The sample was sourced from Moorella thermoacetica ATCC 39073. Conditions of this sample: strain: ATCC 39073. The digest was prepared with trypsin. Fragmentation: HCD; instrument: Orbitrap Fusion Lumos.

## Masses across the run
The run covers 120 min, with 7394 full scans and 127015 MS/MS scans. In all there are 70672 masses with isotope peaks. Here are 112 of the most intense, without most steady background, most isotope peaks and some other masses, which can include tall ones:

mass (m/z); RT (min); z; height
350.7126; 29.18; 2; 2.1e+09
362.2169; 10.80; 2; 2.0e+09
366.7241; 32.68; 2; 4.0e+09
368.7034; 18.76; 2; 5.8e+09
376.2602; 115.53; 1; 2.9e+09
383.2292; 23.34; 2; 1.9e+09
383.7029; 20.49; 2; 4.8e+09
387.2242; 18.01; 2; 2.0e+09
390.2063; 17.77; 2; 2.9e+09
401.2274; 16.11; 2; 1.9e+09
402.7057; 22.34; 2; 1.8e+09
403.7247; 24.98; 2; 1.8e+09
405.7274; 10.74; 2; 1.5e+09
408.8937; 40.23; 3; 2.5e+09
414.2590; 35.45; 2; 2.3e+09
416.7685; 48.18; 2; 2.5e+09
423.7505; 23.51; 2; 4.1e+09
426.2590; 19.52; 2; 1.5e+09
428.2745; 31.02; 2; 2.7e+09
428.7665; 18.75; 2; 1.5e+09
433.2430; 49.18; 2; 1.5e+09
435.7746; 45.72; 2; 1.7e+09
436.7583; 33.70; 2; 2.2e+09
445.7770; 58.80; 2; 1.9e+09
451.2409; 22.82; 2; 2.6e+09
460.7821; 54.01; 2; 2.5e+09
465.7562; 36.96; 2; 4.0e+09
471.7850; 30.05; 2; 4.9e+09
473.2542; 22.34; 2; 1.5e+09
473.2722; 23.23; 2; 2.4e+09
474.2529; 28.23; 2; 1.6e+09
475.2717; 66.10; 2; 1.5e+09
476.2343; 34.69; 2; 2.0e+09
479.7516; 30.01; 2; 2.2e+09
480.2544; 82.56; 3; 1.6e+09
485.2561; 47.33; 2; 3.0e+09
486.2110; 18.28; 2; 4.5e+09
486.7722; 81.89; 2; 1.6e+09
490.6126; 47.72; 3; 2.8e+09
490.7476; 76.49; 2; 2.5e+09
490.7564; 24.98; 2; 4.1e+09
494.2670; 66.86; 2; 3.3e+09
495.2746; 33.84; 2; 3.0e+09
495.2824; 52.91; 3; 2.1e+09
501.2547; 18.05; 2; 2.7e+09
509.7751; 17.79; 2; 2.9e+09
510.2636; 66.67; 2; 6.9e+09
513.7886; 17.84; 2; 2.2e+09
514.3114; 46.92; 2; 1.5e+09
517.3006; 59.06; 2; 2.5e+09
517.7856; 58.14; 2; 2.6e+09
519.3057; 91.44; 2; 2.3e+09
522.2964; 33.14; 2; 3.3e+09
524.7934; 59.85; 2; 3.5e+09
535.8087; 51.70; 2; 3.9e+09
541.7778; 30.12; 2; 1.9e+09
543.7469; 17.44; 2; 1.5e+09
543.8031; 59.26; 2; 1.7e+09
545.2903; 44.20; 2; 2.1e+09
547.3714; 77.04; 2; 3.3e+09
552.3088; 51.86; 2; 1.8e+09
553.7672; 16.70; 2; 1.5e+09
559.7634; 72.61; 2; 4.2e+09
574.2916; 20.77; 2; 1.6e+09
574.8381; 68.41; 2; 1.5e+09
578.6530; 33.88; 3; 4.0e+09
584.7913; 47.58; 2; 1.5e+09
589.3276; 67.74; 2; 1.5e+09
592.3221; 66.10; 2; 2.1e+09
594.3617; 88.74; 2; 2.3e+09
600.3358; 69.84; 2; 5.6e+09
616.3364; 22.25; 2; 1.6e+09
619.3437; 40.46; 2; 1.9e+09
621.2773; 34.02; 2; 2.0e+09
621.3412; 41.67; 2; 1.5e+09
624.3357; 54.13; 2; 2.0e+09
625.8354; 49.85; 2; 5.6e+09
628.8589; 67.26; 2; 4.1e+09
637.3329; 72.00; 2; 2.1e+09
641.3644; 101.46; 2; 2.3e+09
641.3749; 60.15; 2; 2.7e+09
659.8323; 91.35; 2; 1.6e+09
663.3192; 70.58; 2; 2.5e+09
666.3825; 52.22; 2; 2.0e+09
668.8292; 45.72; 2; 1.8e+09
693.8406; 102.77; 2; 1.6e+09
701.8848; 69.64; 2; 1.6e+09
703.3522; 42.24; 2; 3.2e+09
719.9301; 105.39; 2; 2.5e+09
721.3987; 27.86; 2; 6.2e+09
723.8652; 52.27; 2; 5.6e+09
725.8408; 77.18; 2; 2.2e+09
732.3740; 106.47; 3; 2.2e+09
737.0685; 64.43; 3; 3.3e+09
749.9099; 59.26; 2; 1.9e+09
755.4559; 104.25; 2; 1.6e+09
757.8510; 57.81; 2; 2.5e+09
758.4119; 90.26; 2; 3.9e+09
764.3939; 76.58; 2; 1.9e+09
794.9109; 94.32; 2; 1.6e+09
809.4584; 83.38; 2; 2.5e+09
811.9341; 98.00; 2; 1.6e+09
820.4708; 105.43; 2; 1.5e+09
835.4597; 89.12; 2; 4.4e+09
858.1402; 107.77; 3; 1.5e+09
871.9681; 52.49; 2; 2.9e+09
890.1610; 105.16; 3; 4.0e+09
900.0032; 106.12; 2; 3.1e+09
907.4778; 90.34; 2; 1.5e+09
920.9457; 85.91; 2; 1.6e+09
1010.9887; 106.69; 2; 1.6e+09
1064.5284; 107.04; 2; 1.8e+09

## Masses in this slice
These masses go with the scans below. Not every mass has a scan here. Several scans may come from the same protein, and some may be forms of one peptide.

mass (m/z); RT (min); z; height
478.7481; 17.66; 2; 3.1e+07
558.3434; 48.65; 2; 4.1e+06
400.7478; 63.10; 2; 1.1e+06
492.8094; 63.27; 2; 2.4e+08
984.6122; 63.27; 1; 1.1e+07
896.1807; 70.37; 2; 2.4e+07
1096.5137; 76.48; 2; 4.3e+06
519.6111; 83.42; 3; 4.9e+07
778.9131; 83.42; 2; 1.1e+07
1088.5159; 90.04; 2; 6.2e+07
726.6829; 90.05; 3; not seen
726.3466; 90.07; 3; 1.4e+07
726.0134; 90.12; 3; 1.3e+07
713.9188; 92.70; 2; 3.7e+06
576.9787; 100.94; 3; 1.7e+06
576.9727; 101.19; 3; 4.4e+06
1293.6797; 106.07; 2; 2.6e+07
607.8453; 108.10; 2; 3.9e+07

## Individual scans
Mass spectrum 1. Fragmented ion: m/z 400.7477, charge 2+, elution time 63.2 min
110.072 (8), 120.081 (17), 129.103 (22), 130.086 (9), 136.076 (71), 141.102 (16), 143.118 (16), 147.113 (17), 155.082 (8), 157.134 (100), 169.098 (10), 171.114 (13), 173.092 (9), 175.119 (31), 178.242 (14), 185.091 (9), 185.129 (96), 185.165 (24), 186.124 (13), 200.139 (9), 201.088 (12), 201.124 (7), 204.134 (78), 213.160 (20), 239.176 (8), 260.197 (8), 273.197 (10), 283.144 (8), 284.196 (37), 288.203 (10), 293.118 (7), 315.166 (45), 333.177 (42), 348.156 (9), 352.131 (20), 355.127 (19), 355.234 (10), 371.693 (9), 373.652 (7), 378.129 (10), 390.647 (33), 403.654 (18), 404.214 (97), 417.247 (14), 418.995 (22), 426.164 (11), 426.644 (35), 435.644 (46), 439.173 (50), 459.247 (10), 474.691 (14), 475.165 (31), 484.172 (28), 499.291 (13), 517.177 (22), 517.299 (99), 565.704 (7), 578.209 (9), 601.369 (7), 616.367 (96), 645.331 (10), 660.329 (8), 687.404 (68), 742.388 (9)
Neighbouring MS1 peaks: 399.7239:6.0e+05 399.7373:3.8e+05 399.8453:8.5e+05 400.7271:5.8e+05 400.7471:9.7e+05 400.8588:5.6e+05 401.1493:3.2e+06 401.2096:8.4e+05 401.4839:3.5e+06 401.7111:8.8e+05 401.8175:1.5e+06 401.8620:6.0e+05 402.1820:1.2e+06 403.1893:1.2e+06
Proposed sequence: LAVLAEGK (99%)
Fragment ions: y1-H2O = 129.103, y1-NH3 = 130.086, internal-AV-CO = 143.118, y1 = 147.113, a2 = 157.134, internal-AV = 171.114, internal-AE-CO = 173.092, b2 = 185.129, internal-VL-CO = 185.165, y2-H2O = 186.124, internal-AE = 201.088, y2 = 204.134, internal-VL = 213.160, b3 = 284.196, y3-H2O = 315.166, y3 = 333.177, internal-AVLA = 355.234, y4 = 404.214, y5-H2O = 499.291, y5 = 517.299, y6 = 616.367, y7 = 687.404

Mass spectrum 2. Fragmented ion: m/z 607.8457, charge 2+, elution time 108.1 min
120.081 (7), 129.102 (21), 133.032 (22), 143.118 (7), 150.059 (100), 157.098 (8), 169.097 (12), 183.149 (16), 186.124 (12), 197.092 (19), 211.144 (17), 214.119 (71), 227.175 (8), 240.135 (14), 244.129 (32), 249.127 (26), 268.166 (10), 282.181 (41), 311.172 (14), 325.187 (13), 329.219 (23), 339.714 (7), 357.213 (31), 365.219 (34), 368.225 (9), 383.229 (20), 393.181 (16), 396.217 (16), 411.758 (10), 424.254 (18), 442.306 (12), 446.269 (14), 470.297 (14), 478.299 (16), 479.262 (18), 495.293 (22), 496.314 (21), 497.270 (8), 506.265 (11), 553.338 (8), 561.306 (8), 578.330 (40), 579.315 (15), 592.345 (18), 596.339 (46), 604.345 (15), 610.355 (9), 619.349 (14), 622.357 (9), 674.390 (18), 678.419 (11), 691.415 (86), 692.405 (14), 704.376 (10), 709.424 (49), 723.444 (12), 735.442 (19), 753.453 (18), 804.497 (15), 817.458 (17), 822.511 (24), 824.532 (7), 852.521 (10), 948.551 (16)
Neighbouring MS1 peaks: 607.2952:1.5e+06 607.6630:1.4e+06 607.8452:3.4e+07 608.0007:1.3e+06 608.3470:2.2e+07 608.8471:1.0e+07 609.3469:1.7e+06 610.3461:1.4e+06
Proposed sequence: VNPLATILSGVM (99%)
Fragment ions: internal-GV-CO = 129.102, y1 = 150.059, internal-GV = 157.098, internal-PL-CO = 183.149, a2 = 186.124, b2-NH3 = 197.092, internal-PL = 211.144, b2 = 214.119, internal-IL = 227.175, internal-SGV = 244.129, y2 = 249.127, internal-PLA = 282.181, b3 = 311.172, internal-NPL = 325.187, internal-LSGV = 357.213, internal-PLAT = 383.229, y4 = 393.181, b4 = 424.254, b5 = 495.293, internal-PLATI = 496.314, y5 = 506.265, b6-H2O = 578.330, b6-NH3 = 579.315, b6 = 596.339, y6 = 619.349, b7-H2O = 691.415, b7-NH3 = 692.405, b7 = 709.424, b8-H2O = 804.497, b8 = 822.511, b10-H2O = 948.551

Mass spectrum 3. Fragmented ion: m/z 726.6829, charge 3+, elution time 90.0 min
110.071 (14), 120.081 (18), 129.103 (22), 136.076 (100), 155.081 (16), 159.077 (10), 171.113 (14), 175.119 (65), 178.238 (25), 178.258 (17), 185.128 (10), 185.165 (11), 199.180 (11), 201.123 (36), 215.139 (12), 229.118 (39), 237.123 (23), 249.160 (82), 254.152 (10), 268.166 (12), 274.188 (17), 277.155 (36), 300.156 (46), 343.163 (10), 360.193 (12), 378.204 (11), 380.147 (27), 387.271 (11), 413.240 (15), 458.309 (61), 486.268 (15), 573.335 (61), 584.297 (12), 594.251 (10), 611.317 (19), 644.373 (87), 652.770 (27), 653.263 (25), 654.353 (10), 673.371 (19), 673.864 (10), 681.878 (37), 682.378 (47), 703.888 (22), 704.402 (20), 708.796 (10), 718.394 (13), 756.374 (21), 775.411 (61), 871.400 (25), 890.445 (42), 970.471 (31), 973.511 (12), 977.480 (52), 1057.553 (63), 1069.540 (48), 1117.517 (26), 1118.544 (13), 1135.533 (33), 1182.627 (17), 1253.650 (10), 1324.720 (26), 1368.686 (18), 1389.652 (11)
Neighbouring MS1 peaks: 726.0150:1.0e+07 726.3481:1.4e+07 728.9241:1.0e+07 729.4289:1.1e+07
Proposed sequence: YLTYDLGGSAGTSDMADAIVR with an M+2 precursor (99%)
Fragment ions: imm(Y) = 136.076, internal-SA = 159.077, internal-LG = 171.113, y1 = 175.119, internal-AI = 185.128, internal-DL-CO = 201.123, internal-LT = 215.139, internal-DL = 229.118, a2 = 249.160, y2 = 274.188, b2 = 277.155, internal-DAI = 300.156, internal-DLGG = 343.163, b3-H2O = 360.193, b3 = 378.204, internal-TYD = 380.147, y3 = 387.271, y4 = 458.309, y5 = 573.335, y6 = 644.373, y7 = 775.411, y8 = 890.445, y9 = 977.480, y11-H2O = 1117.517, y11 = 1135.533, y15-H2O = 1389.652

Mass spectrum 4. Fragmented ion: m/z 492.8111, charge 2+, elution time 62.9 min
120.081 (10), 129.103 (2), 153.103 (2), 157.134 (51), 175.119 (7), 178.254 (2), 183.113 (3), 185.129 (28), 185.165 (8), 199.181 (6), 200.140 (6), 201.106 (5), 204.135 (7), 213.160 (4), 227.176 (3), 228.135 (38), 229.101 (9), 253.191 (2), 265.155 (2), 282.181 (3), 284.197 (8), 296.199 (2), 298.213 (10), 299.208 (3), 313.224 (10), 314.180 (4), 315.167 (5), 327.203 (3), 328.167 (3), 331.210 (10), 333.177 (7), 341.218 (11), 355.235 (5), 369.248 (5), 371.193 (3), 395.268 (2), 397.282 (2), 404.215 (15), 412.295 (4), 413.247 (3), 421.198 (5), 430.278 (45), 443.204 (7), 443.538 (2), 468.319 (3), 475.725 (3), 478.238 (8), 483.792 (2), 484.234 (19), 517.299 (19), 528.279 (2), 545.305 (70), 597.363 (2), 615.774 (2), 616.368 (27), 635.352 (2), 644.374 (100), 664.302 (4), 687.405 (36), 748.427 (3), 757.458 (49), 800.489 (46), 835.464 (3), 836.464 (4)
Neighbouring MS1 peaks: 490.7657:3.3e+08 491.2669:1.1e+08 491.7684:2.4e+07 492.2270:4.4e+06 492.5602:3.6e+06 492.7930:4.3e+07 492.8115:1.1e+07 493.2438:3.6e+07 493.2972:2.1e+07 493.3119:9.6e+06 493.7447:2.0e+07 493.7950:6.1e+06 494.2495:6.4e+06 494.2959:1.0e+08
Relative to scan 1, this peptide measures about 184.13 Da heavier. Recurring here: that scan's y2, y3, y4, y5, y6 and y7. Moved by the same mass: scan 1's b2 to 369.248 (b4 here), b3 to 468.319 (b5 here).
Proposed sequence: AILAVLAEGK (99%)
Fragment ions: y1-H2O = 129.103, a2 = 157.134, b2 = 185.129, y2 = 204.135, internal-LAV = 284.197, b3 = 298.213, y3-H2O = 315.167, y3 = 333.177, internal-AVLA = 355.235, b4 = 369.248, internal-LAEG = 371.193, internal-ILAV = 397.282, y4 = 404.215, b5 = 468.319, y5 = 517.299, y6 = 616.368, y7 = 687.405, y8 = 800.489
Probable co-eluting peptide: GGLLVDVGVR [z=2] - y1 = 175.119, b3 = 228.135, y3 = 331.210, b4 = 341.218, y4 = 430.278, y5 = 545.305, y6 = 644.374, y7 = 757.458

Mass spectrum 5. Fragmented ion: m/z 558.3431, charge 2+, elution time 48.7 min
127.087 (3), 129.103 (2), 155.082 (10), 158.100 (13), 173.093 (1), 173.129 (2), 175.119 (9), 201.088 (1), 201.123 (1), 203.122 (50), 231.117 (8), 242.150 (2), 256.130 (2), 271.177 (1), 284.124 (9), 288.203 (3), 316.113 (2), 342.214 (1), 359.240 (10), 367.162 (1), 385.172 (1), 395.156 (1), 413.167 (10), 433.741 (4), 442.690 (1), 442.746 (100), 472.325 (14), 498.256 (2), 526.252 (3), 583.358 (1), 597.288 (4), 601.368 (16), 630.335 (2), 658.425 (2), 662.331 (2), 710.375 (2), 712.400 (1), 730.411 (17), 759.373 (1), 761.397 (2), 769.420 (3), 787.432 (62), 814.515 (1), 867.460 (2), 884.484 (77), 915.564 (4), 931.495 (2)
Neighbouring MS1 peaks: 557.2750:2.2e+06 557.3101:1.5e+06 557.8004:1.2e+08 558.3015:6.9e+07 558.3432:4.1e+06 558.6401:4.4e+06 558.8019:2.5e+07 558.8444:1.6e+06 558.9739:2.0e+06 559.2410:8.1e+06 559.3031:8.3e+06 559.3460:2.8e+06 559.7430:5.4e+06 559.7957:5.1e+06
Proposed sequence: TVTGVIVTAVR (90%)
Fragment ions: a2 = 173.129, y1 = 175.119, b2 = 201.123, y6 = 658.425, y8 = 814.515, y9 = 915.564
Probable co-eluting peptide: MVPGEEIAIR [z=2] - b2 = 231.117, y2 = 288.203, y3 = 359.240, y4 = 472.325, y5 = 601.368, y6 = 730.411, y7 = 787.432, y8 = 884.484

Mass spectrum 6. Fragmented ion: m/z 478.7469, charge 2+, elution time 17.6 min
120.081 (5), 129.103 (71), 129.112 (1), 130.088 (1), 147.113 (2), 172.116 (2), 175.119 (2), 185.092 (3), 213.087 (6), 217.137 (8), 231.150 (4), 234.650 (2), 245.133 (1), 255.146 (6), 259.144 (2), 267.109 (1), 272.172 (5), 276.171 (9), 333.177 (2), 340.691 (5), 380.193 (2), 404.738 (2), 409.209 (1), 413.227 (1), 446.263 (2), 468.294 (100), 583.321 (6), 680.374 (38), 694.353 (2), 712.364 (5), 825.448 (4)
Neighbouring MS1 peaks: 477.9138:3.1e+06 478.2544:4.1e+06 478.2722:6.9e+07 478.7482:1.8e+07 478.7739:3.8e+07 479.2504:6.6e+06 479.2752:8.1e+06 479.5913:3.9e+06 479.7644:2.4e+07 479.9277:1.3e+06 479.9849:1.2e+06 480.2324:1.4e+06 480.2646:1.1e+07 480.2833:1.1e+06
Proposed sequence: MLEHLGEK (90%)
Fragment ions: y1-H2O = 129.103, y1-NH3 = 130.088, y1 = 147.113, a2 = 217.137, b2 = 245.133, y3 = 333.177, y7(2+) = 413.227, y4 = 446.263, y5 = 583.321, y6-H2O = 694.353, y6 = 712.364, y7 = 825.448

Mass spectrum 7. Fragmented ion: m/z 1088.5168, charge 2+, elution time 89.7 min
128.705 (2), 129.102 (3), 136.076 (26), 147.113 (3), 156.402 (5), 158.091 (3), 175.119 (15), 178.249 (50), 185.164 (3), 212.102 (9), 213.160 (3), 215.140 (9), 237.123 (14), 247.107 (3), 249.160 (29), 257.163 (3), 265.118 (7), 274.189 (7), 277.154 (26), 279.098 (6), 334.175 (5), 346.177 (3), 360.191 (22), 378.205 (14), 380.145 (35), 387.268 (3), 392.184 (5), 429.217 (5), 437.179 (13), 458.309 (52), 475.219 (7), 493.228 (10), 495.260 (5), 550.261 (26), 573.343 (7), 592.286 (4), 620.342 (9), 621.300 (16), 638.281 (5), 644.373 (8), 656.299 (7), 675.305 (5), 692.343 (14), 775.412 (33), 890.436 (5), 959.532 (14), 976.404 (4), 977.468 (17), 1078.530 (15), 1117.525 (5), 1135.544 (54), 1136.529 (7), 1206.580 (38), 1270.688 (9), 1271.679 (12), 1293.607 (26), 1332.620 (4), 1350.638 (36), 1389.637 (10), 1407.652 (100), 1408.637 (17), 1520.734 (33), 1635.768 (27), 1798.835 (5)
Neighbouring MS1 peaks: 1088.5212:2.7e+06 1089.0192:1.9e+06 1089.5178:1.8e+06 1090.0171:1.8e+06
Proposed sequence: YLTYDLGGSAGTSDMADAIVR (99%)
Fragment ions: imm(Y) = 136.076, y1-NH3 = 158.091, y1 = 175.119, internal-IV-CO = 185.164, internal-IV = 213.160, internal-LT = 215.140, internal-TY-CO = 237.123, internal-TY-H2O = 247.107, a2 = 249.160, y2-NH3 = 257.163, internal-TY = 265.118, y2 = 274.189, b2 = 277.154, internal-YD = 279.098, b3-H2O = 360.191, b3 = 378.205, internal-TYD = 380.145, y3 = 387.268, internal-YDL = 392.184, y4 = 458.309, internal-LTYD = 493.228, y5 = 573.343, b5-H2O = 638.281, y6 = 644.373, b5 = 656.299, y7 = 775.412, y8 = 890.436, y9 = 977.468, y10 = 1078.530, y11-H2O = 1117.525, y11 = 1135.544, y12 = 1206.580, y13 = 1293.607, y14-H2O = 1332.620, y14 = 1350.638, y15-H2O = 1389.637, y15 = 1407.652, y16 = 1520.734, y17 = 1635.768, y18 = 1798.835

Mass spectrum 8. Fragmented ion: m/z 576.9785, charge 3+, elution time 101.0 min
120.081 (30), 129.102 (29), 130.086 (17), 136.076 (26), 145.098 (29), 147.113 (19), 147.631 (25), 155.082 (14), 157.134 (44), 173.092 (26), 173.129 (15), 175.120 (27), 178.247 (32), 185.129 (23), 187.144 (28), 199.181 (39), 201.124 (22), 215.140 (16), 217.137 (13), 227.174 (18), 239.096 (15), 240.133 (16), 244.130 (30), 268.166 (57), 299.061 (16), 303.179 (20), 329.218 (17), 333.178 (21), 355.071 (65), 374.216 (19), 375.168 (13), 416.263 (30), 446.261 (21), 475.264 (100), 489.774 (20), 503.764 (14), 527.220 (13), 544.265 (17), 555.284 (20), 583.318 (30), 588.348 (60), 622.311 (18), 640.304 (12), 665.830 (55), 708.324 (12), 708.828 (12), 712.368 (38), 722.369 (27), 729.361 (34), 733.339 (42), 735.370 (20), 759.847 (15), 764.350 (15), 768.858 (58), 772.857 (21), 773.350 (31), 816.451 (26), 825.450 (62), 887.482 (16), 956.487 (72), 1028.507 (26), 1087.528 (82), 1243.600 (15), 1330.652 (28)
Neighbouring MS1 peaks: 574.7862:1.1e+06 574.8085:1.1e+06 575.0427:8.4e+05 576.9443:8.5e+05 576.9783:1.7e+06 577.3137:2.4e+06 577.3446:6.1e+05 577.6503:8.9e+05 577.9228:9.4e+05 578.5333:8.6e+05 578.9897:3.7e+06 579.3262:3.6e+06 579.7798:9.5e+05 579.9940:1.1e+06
Relative to scan 6, this peptide measures about 772.43 Da heavier. Shared peaks include that scan's y1, y3, y4, y5, y6 and y7.
Proposed sequence: ATILSGVMMLEHLGEK (90%)
Fragment ions: y1-H2O = 129.102, y1-NH3 = 130.086, a2 = 145.098, y1 = 147.113, b2-H2O = 155.082, b2 = 173.092, internal-SGV = 244.130, b3-H2O = 268.166, y3 = 333.178, internal-SGVM = 375.168, y4 = 446.261, y9(2+) = 544.265, y5 = 583.318, y11(2+) = 622.311, y12(2+) = 665.830, y6 = 712.368, y13(2+) = 722.369, y7 = 825.450, y8 = 956.487, y9 = 1087.528, y11 = 1243.600, y12 = 1330.652

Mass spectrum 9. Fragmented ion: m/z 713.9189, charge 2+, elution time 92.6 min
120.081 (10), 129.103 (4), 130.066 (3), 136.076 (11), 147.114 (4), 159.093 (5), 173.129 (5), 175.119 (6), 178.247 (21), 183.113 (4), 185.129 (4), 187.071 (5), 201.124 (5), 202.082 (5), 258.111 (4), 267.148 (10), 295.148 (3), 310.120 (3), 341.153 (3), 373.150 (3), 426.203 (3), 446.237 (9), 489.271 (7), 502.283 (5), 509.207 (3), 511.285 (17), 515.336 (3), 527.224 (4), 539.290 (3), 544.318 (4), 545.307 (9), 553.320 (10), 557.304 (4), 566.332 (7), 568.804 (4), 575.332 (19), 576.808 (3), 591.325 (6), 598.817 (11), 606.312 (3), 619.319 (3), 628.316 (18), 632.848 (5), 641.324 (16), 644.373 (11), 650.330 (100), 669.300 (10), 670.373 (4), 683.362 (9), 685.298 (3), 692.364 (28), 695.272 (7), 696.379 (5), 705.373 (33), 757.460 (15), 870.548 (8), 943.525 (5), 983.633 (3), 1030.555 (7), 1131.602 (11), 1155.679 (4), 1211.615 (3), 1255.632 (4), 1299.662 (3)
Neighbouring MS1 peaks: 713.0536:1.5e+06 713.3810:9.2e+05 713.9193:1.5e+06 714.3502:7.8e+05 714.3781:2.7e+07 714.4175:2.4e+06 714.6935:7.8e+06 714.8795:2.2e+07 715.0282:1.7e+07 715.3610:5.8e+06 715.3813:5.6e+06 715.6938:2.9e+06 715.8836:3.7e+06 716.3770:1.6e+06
Proposed sequence: LSAGDLLLVVGNQK (99%)
Fragment ions: y1-H2O = 129.103, y1 = 147.114, a2 = 173.129, b2-H2O = 183.113, b2 = 201.124, b5-H2O = 426.203, y4 = 446.237, b6-H2O = 539.290, y5 = 545.307, y6 = 644.373, b7 = 670.373, y7 = 757.460, y8 = 870.548, y9 = 983.633, y11 = 1155.679

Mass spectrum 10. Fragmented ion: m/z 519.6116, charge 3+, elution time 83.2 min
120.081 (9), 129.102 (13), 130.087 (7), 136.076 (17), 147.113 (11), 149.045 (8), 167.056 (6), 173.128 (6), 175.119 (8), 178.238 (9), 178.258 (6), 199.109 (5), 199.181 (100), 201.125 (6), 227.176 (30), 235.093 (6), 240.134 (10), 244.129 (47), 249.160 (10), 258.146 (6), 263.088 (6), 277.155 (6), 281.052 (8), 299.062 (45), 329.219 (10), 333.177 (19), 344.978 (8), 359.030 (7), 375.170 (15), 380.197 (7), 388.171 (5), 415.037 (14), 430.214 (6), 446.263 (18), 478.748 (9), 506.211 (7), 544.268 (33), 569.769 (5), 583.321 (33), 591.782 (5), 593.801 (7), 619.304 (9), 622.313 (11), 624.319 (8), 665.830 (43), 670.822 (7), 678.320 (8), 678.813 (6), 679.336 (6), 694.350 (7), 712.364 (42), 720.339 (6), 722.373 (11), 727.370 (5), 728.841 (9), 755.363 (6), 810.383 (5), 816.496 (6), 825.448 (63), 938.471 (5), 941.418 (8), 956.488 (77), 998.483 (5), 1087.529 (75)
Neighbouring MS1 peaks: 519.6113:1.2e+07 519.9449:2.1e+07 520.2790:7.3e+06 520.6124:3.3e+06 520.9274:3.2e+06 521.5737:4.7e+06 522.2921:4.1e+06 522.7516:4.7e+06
Compared with scan 8, the neutral mass is about 172.10 Da lighter. The peaks in common include that scan's y6, y7, y8, y9, y9(2+), y11(2+), y12(2+) and y13(2+).
Proposed sequence: ILSGVMMLEHLGEK (99%)
Fragment ions: y1-H2O = 129.102, y1-NH3 = 130.087, y1 = 147.113, internal-LS-CO = 173.128, a2 = 199.181, internal-LS = 201.125, b2 = 227.176, internal-MM-CO = 235.093, internal-SGV = 244.129, y2-H2O = 258.146, internal-MM = 263.088, y3 = 333.177, internal-SGVM = 375.170, internal-LEH = 380.197, y4 = 446.263, y8(2+) = 478.748, y9(2+) = 544.268, y5 = 583.321, y10(2+) = 593.801, y11(2+) = 622.313, y12(2+) = 665.830, y6-H2O = 694.350, y6 = 712.364, y13(2+) = 722.373, y7 = 825.448, y8-H2O = 938.471, y8 = 956.488, y9 = 1087.529

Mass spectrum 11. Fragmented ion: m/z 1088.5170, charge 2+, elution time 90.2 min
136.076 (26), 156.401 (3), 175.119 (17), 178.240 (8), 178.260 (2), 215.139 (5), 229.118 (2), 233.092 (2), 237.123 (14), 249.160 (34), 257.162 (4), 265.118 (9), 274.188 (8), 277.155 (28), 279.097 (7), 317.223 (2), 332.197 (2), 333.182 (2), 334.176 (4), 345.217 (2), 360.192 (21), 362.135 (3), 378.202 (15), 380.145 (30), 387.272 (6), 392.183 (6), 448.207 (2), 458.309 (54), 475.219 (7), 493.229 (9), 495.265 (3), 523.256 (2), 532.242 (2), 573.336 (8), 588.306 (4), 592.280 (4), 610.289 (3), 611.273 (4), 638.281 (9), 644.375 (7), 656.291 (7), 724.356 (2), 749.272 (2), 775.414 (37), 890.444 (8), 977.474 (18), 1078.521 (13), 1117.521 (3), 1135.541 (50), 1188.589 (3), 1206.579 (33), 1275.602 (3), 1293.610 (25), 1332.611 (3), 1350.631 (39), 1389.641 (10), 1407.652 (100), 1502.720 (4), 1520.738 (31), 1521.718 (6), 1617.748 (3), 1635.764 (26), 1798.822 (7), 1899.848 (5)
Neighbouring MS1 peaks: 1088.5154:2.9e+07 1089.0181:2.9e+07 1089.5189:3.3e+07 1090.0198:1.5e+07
Same precursor as scan 7 and at about the same time. The peaks in common include scan 7's y11, y12, y13, y14, y15, y16, y17 and y18.
Proposed sequence: YLTYDLGGSAGTSDMADAIVR (99%)
Fragment ions: imm(Y) = 136.076, y1 = 175.119, internal-LT = 215.139, internal-DL = 229.118, internal-TY-CO = 237.123, a2 = 249.160, y2-NH3 = 257.162, internal-TY = 265.118, y2 = 274.188, b2 = 277.155, internal-YD = 279.097, b3-H2O = 360.192, internal-TYD-H2O = 362.135, b3 = 378.202, internal-TYD = 380.145, y3 = 387.272, internal-YDL = 392.183, y4 = 458.309, internal-LTYD = 493.229, b4-H2O = 523.256, y5 = 573.336, b5-H2O = 638.281, y6 = 644.375, b5 = 656.291, y7 = 775.414, y8 = 890.444, y9 = 977.474, y10 = 1078.521, y11 = 1135.541, y12 = 1206.579, y13-H2O = 1275.602, y13 = 1293.610, y14-H2O = 1332.611, y14 = 1350.631, y15-H2O = 1389.641, y15 = 1407.652, y16-H2O = 1502.720, y16 = 1520.738, y17-H2O = 1617.748, y17 = 1635.764, y18 = 1798.822

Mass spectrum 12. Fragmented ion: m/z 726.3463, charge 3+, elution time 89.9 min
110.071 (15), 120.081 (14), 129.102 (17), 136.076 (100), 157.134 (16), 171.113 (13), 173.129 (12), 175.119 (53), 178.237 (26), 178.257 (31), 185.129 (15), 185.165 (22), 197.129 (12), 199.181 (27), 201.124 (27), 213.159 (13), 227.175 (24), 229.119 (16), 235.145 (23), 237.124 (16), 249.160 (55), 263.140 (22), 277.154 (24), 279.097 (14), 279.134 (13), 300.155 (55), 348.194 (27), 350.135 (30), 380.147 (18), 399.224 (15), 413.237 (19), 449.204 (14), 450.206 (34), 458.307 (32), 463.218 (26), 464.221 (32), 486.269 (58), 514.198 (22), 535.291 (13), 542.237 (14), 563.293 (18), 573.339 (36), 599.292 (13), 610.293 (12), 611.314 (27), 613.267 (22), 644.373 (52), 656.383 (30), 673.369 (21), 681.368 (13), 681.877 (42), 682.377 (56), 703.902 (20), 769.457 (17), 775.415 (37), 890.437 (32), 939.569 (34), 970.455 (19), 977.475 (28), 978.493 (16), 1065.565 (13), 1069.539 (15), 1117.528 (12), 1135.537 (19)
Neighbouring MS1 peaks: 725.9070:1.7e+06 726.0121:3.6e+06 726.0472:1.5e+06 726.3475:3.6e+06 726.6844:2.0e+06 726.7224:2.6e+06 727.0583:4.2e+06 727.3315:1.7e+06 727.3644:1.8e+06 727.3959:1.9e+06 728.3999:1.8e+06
Proposed sequence: YLTYDLGGSAGTSDMADAIVR with an M+1 precursor (99%)
Fragment ions: imm(Y) = 136.076, y1 = 175.119, a2 = 249.160, b2 = 277.154, internal-DAI = 300.155, internal-TYD = 380.147, internal-DAIV = 399.224, internal-YDLG = 449.204, y4 = 458.307, y5 = 573.339, y6 = 644.373, y7 = 775.415, y8 = 890.437, b9 = 970.455, y9 = 977.475, y11-H2O = 1117.528, y11 = 1135.537

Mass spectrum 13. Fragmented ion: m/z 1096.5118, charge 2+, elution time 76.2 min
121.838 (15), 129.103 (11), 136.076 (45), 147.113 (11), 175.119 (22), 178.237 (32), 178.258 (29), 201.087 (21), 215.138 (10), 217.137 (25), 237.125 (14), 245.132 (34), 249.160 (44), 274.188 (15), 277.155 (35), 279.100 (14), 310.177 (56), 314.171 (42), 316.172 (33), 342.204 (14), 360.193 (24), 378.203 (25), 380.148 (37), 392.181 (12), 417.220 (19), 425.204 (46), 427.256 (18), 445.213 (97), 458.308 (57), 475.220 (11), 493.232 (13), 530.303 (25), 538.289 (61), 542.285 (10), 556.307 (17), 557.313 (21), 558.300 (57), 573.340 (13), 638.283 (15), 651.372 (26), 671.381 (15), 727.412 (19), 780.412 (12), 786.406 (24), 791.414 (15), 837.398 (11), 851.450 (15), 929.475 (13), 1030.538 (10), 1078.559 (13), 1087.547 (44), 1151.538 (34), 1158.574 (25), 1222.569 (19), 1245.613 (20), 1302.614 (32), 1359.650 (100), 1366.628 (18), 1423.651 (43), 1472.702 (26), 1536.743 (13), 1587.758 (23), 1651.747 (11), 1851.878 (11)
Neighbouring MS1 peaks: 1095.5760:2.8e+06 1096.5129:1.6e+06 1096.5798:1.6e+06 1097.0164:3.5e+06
Relative to scan 11, the neutral mass is about 15.99 Da heavier. Recurring here: that scan's b2, b3, y1, y2, y4 and y5. Shifted by that mass: that scan's y7 to 791.414, y11 to 1151.538, y12 to 1222.569, y14 to 1366.628, y15 to 1423.651.
Proposed sequence: YLTYDLGGSAGTSDM[+15.9949]ADAIVR (99%)
Fragment ions: imm(Y) = 136.076, y1 = 175.119, a2 = 249.160, y2 = 274.188, b2 = 277.155, b3-H2O = 360.193, b3 = 378.203, internal-TYD = 380.148, internal-YDL = 392.181, y4 = 458.308, internal-LTYD = 493.232, y5-NH3 = 556.307, y5 = 573.340, b5-H2O = 638.283, y7-CH4SO = 727.412, y7 = 791.414, y9-CH4SO = 929.475, y11-CH4SO = 1087.547, y11 = 1151.538, y12-CH4SO = 1158.574, y12 = 1222.569, y13-CH4SO = 1245.613, y15-CH4SO = 1359.650, y14 = 1366.628, y15 = 1423.651, y16 = 1536.743, y17-CH4SO = 1587.758, y17 = 1651.747, y19-CH4SO = 1851.878

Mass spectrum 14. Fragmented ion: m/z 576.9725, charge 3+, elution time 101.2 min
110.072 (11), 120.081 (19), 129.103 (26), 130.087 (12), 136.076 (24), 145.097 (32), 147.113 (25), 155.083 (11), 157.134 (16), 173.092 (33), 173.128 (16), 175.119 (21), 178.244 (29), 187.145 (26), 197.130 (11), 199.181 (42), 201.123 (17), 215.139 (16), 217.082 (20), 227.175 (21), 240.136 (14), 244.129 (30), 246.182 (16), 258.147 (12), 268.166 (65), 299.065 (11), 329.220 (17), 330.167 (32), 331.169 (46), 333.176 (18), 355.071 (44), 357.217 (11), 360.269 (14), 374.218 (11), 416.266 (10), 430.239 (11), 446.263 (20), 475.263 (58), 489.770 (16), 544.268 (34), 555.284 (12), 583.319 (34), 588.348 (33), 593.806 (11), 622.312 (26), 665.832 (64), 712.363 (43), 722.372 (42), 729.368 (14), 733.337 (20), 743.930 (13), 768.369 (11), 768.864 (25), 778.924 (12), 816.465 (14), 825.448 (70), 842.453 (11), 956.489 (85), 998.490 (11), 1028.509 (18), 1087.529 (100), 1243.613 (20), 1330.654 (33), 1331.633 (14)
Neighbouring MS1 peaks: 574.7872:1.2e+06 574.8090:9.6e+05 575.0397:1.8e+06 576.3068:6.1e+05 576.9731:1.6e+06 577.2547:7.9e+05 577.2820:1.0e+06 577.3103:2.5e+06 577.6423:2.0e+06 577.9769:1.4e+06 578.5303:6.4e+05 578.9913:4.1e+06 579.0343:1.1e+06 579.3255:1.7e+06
Same precursor as scan 8 and at about the same time. Recurring here: scan 8's y8, y9, y9(2+), y11, y11(2+), y12, y12(2+) and y13(2+).
Proposed sequence: ATILSGVMMLEHLGEK (99%)
Fragment ions: imm(H) = 110.072, y1-H2O = 129.103, y1-NH3 = 130.087, a2 = 145.097, y1 = 147.113, b2-H2O = 155.083, b2 = 173.092, internal-LS-CO = 173.128, internal-TI-CO = 187.145, internal-TI-H2O = 197.130, internal-IL-CO = 199.181, internal-LS = 201.123, internal-TI = 215.139, internal-IL = 227.175, internal-SGV = 244.129, y2-H2O = 258.147, b3-H2O = 268.166, y3 = 333.176, internal-LSGV = 357.217, y4 = 446.263, y9(2+) = 544.268, y5 = 583.319, y10(2+) = 593.806, y11(2+) = 622.312, y12(2+) = 665.832, y6 = 712.363, y13(2+) = 722.372, y14(2+) = 778.924, y7 = 825.448, y8 = 956.489, y9 = 1087.529, y11 = 1243.613, y12 = 1330.654

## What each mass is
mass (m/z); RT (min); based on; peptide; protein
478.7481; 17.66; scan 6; MLEHLGEK; Isocitrate dehydrogenase (NADP) (Q2RJT1)
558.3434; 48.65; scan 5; TVTGVIVTAVR; Transcriptional regulator, GntR family (Q2RHU8)
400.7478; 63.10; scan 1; LAVLAEGK; Isocitrate dehydrogenase (NADP) (Q2RJT1)
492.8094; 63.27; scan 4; AILAVLAEGK; Isocitrate dehydrogenase (NADP) (Q2RJT1)
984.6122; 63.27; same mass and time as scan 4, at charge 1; AILAVLAEGK; Isocitrate dehydrogenase (NADP) (Q2RJT1)
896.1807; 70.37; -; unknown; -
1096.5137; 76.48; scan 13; YLTYDLGGSAGTSDM[+15.9949]ADAIVR; Isocitrate dehydrogenase (NADP) (Q2RJT1)
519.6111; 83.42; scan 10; ILSGVMMLEHLGEK; Isocitrate dehydrogenase (NADP) (Q2RJT1)
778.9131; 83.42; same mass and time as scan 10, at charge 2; ILSGVMMLEHLGEK; Isocitrate dehydrogenase (NADP) (Q2RJT1)
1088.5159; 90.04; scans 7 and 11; YLTYDLGGSAGTSDMADAIVR; Isocitrate dehydrogenase (NADP) (Q2RJT1)
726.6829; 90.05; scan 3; YLTYDLGGSAGTSDMADAIVR with an M+2 precursor; Isocitrate dehydrogenase (NADP) (Q2RJT1)
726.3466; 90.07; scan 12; YLTYDLGGSAGTSDMADAIVR with an M+1 precursor; Isocitrate dehydrogenase (NADP) (Q2RJT1)
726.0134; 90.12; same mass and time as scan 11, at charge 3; YLTYDLGGSAGTSDMADAIVR; Isocitrate dehydrogenase (NADP) (Q2RJT1)
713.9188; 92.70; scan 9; LSAGDLLLVVGNQK; Transcriptional regulator, GntR family (Q2RHU8)
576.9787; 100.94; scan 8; ATILSGVMMLEHLGEK; Isocitrate dehydrogenase (NADP) (Q2RJT1)
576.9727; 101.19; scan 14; ATILSGVMMLEHLGEK; Isocitrate dehydrogenase (NADP) (Q2RJT1)
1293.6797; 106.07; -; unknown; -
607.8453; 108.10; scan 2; VNPLATILSGVM; Isocitrate dehydrogenase (NADP) (Q2RJT1)

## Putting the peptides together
- Scans 1, 2, 3, 4, 6, 7, 8, 10, 11, 12, 13 and 14: 7 peptides of Isocitrate dehydrogenase (NADP) (Moth_0993, Q2RJT1). These scans cover residues 273-292 and 301-331 of its 336 residues.
- Scans 5 and 9: 2 peptides of Transcriptional regulator, GntR family (Moth_1689, Q2RHU8). These scans cover residues 158-168 and 183-196 of its 214 residues.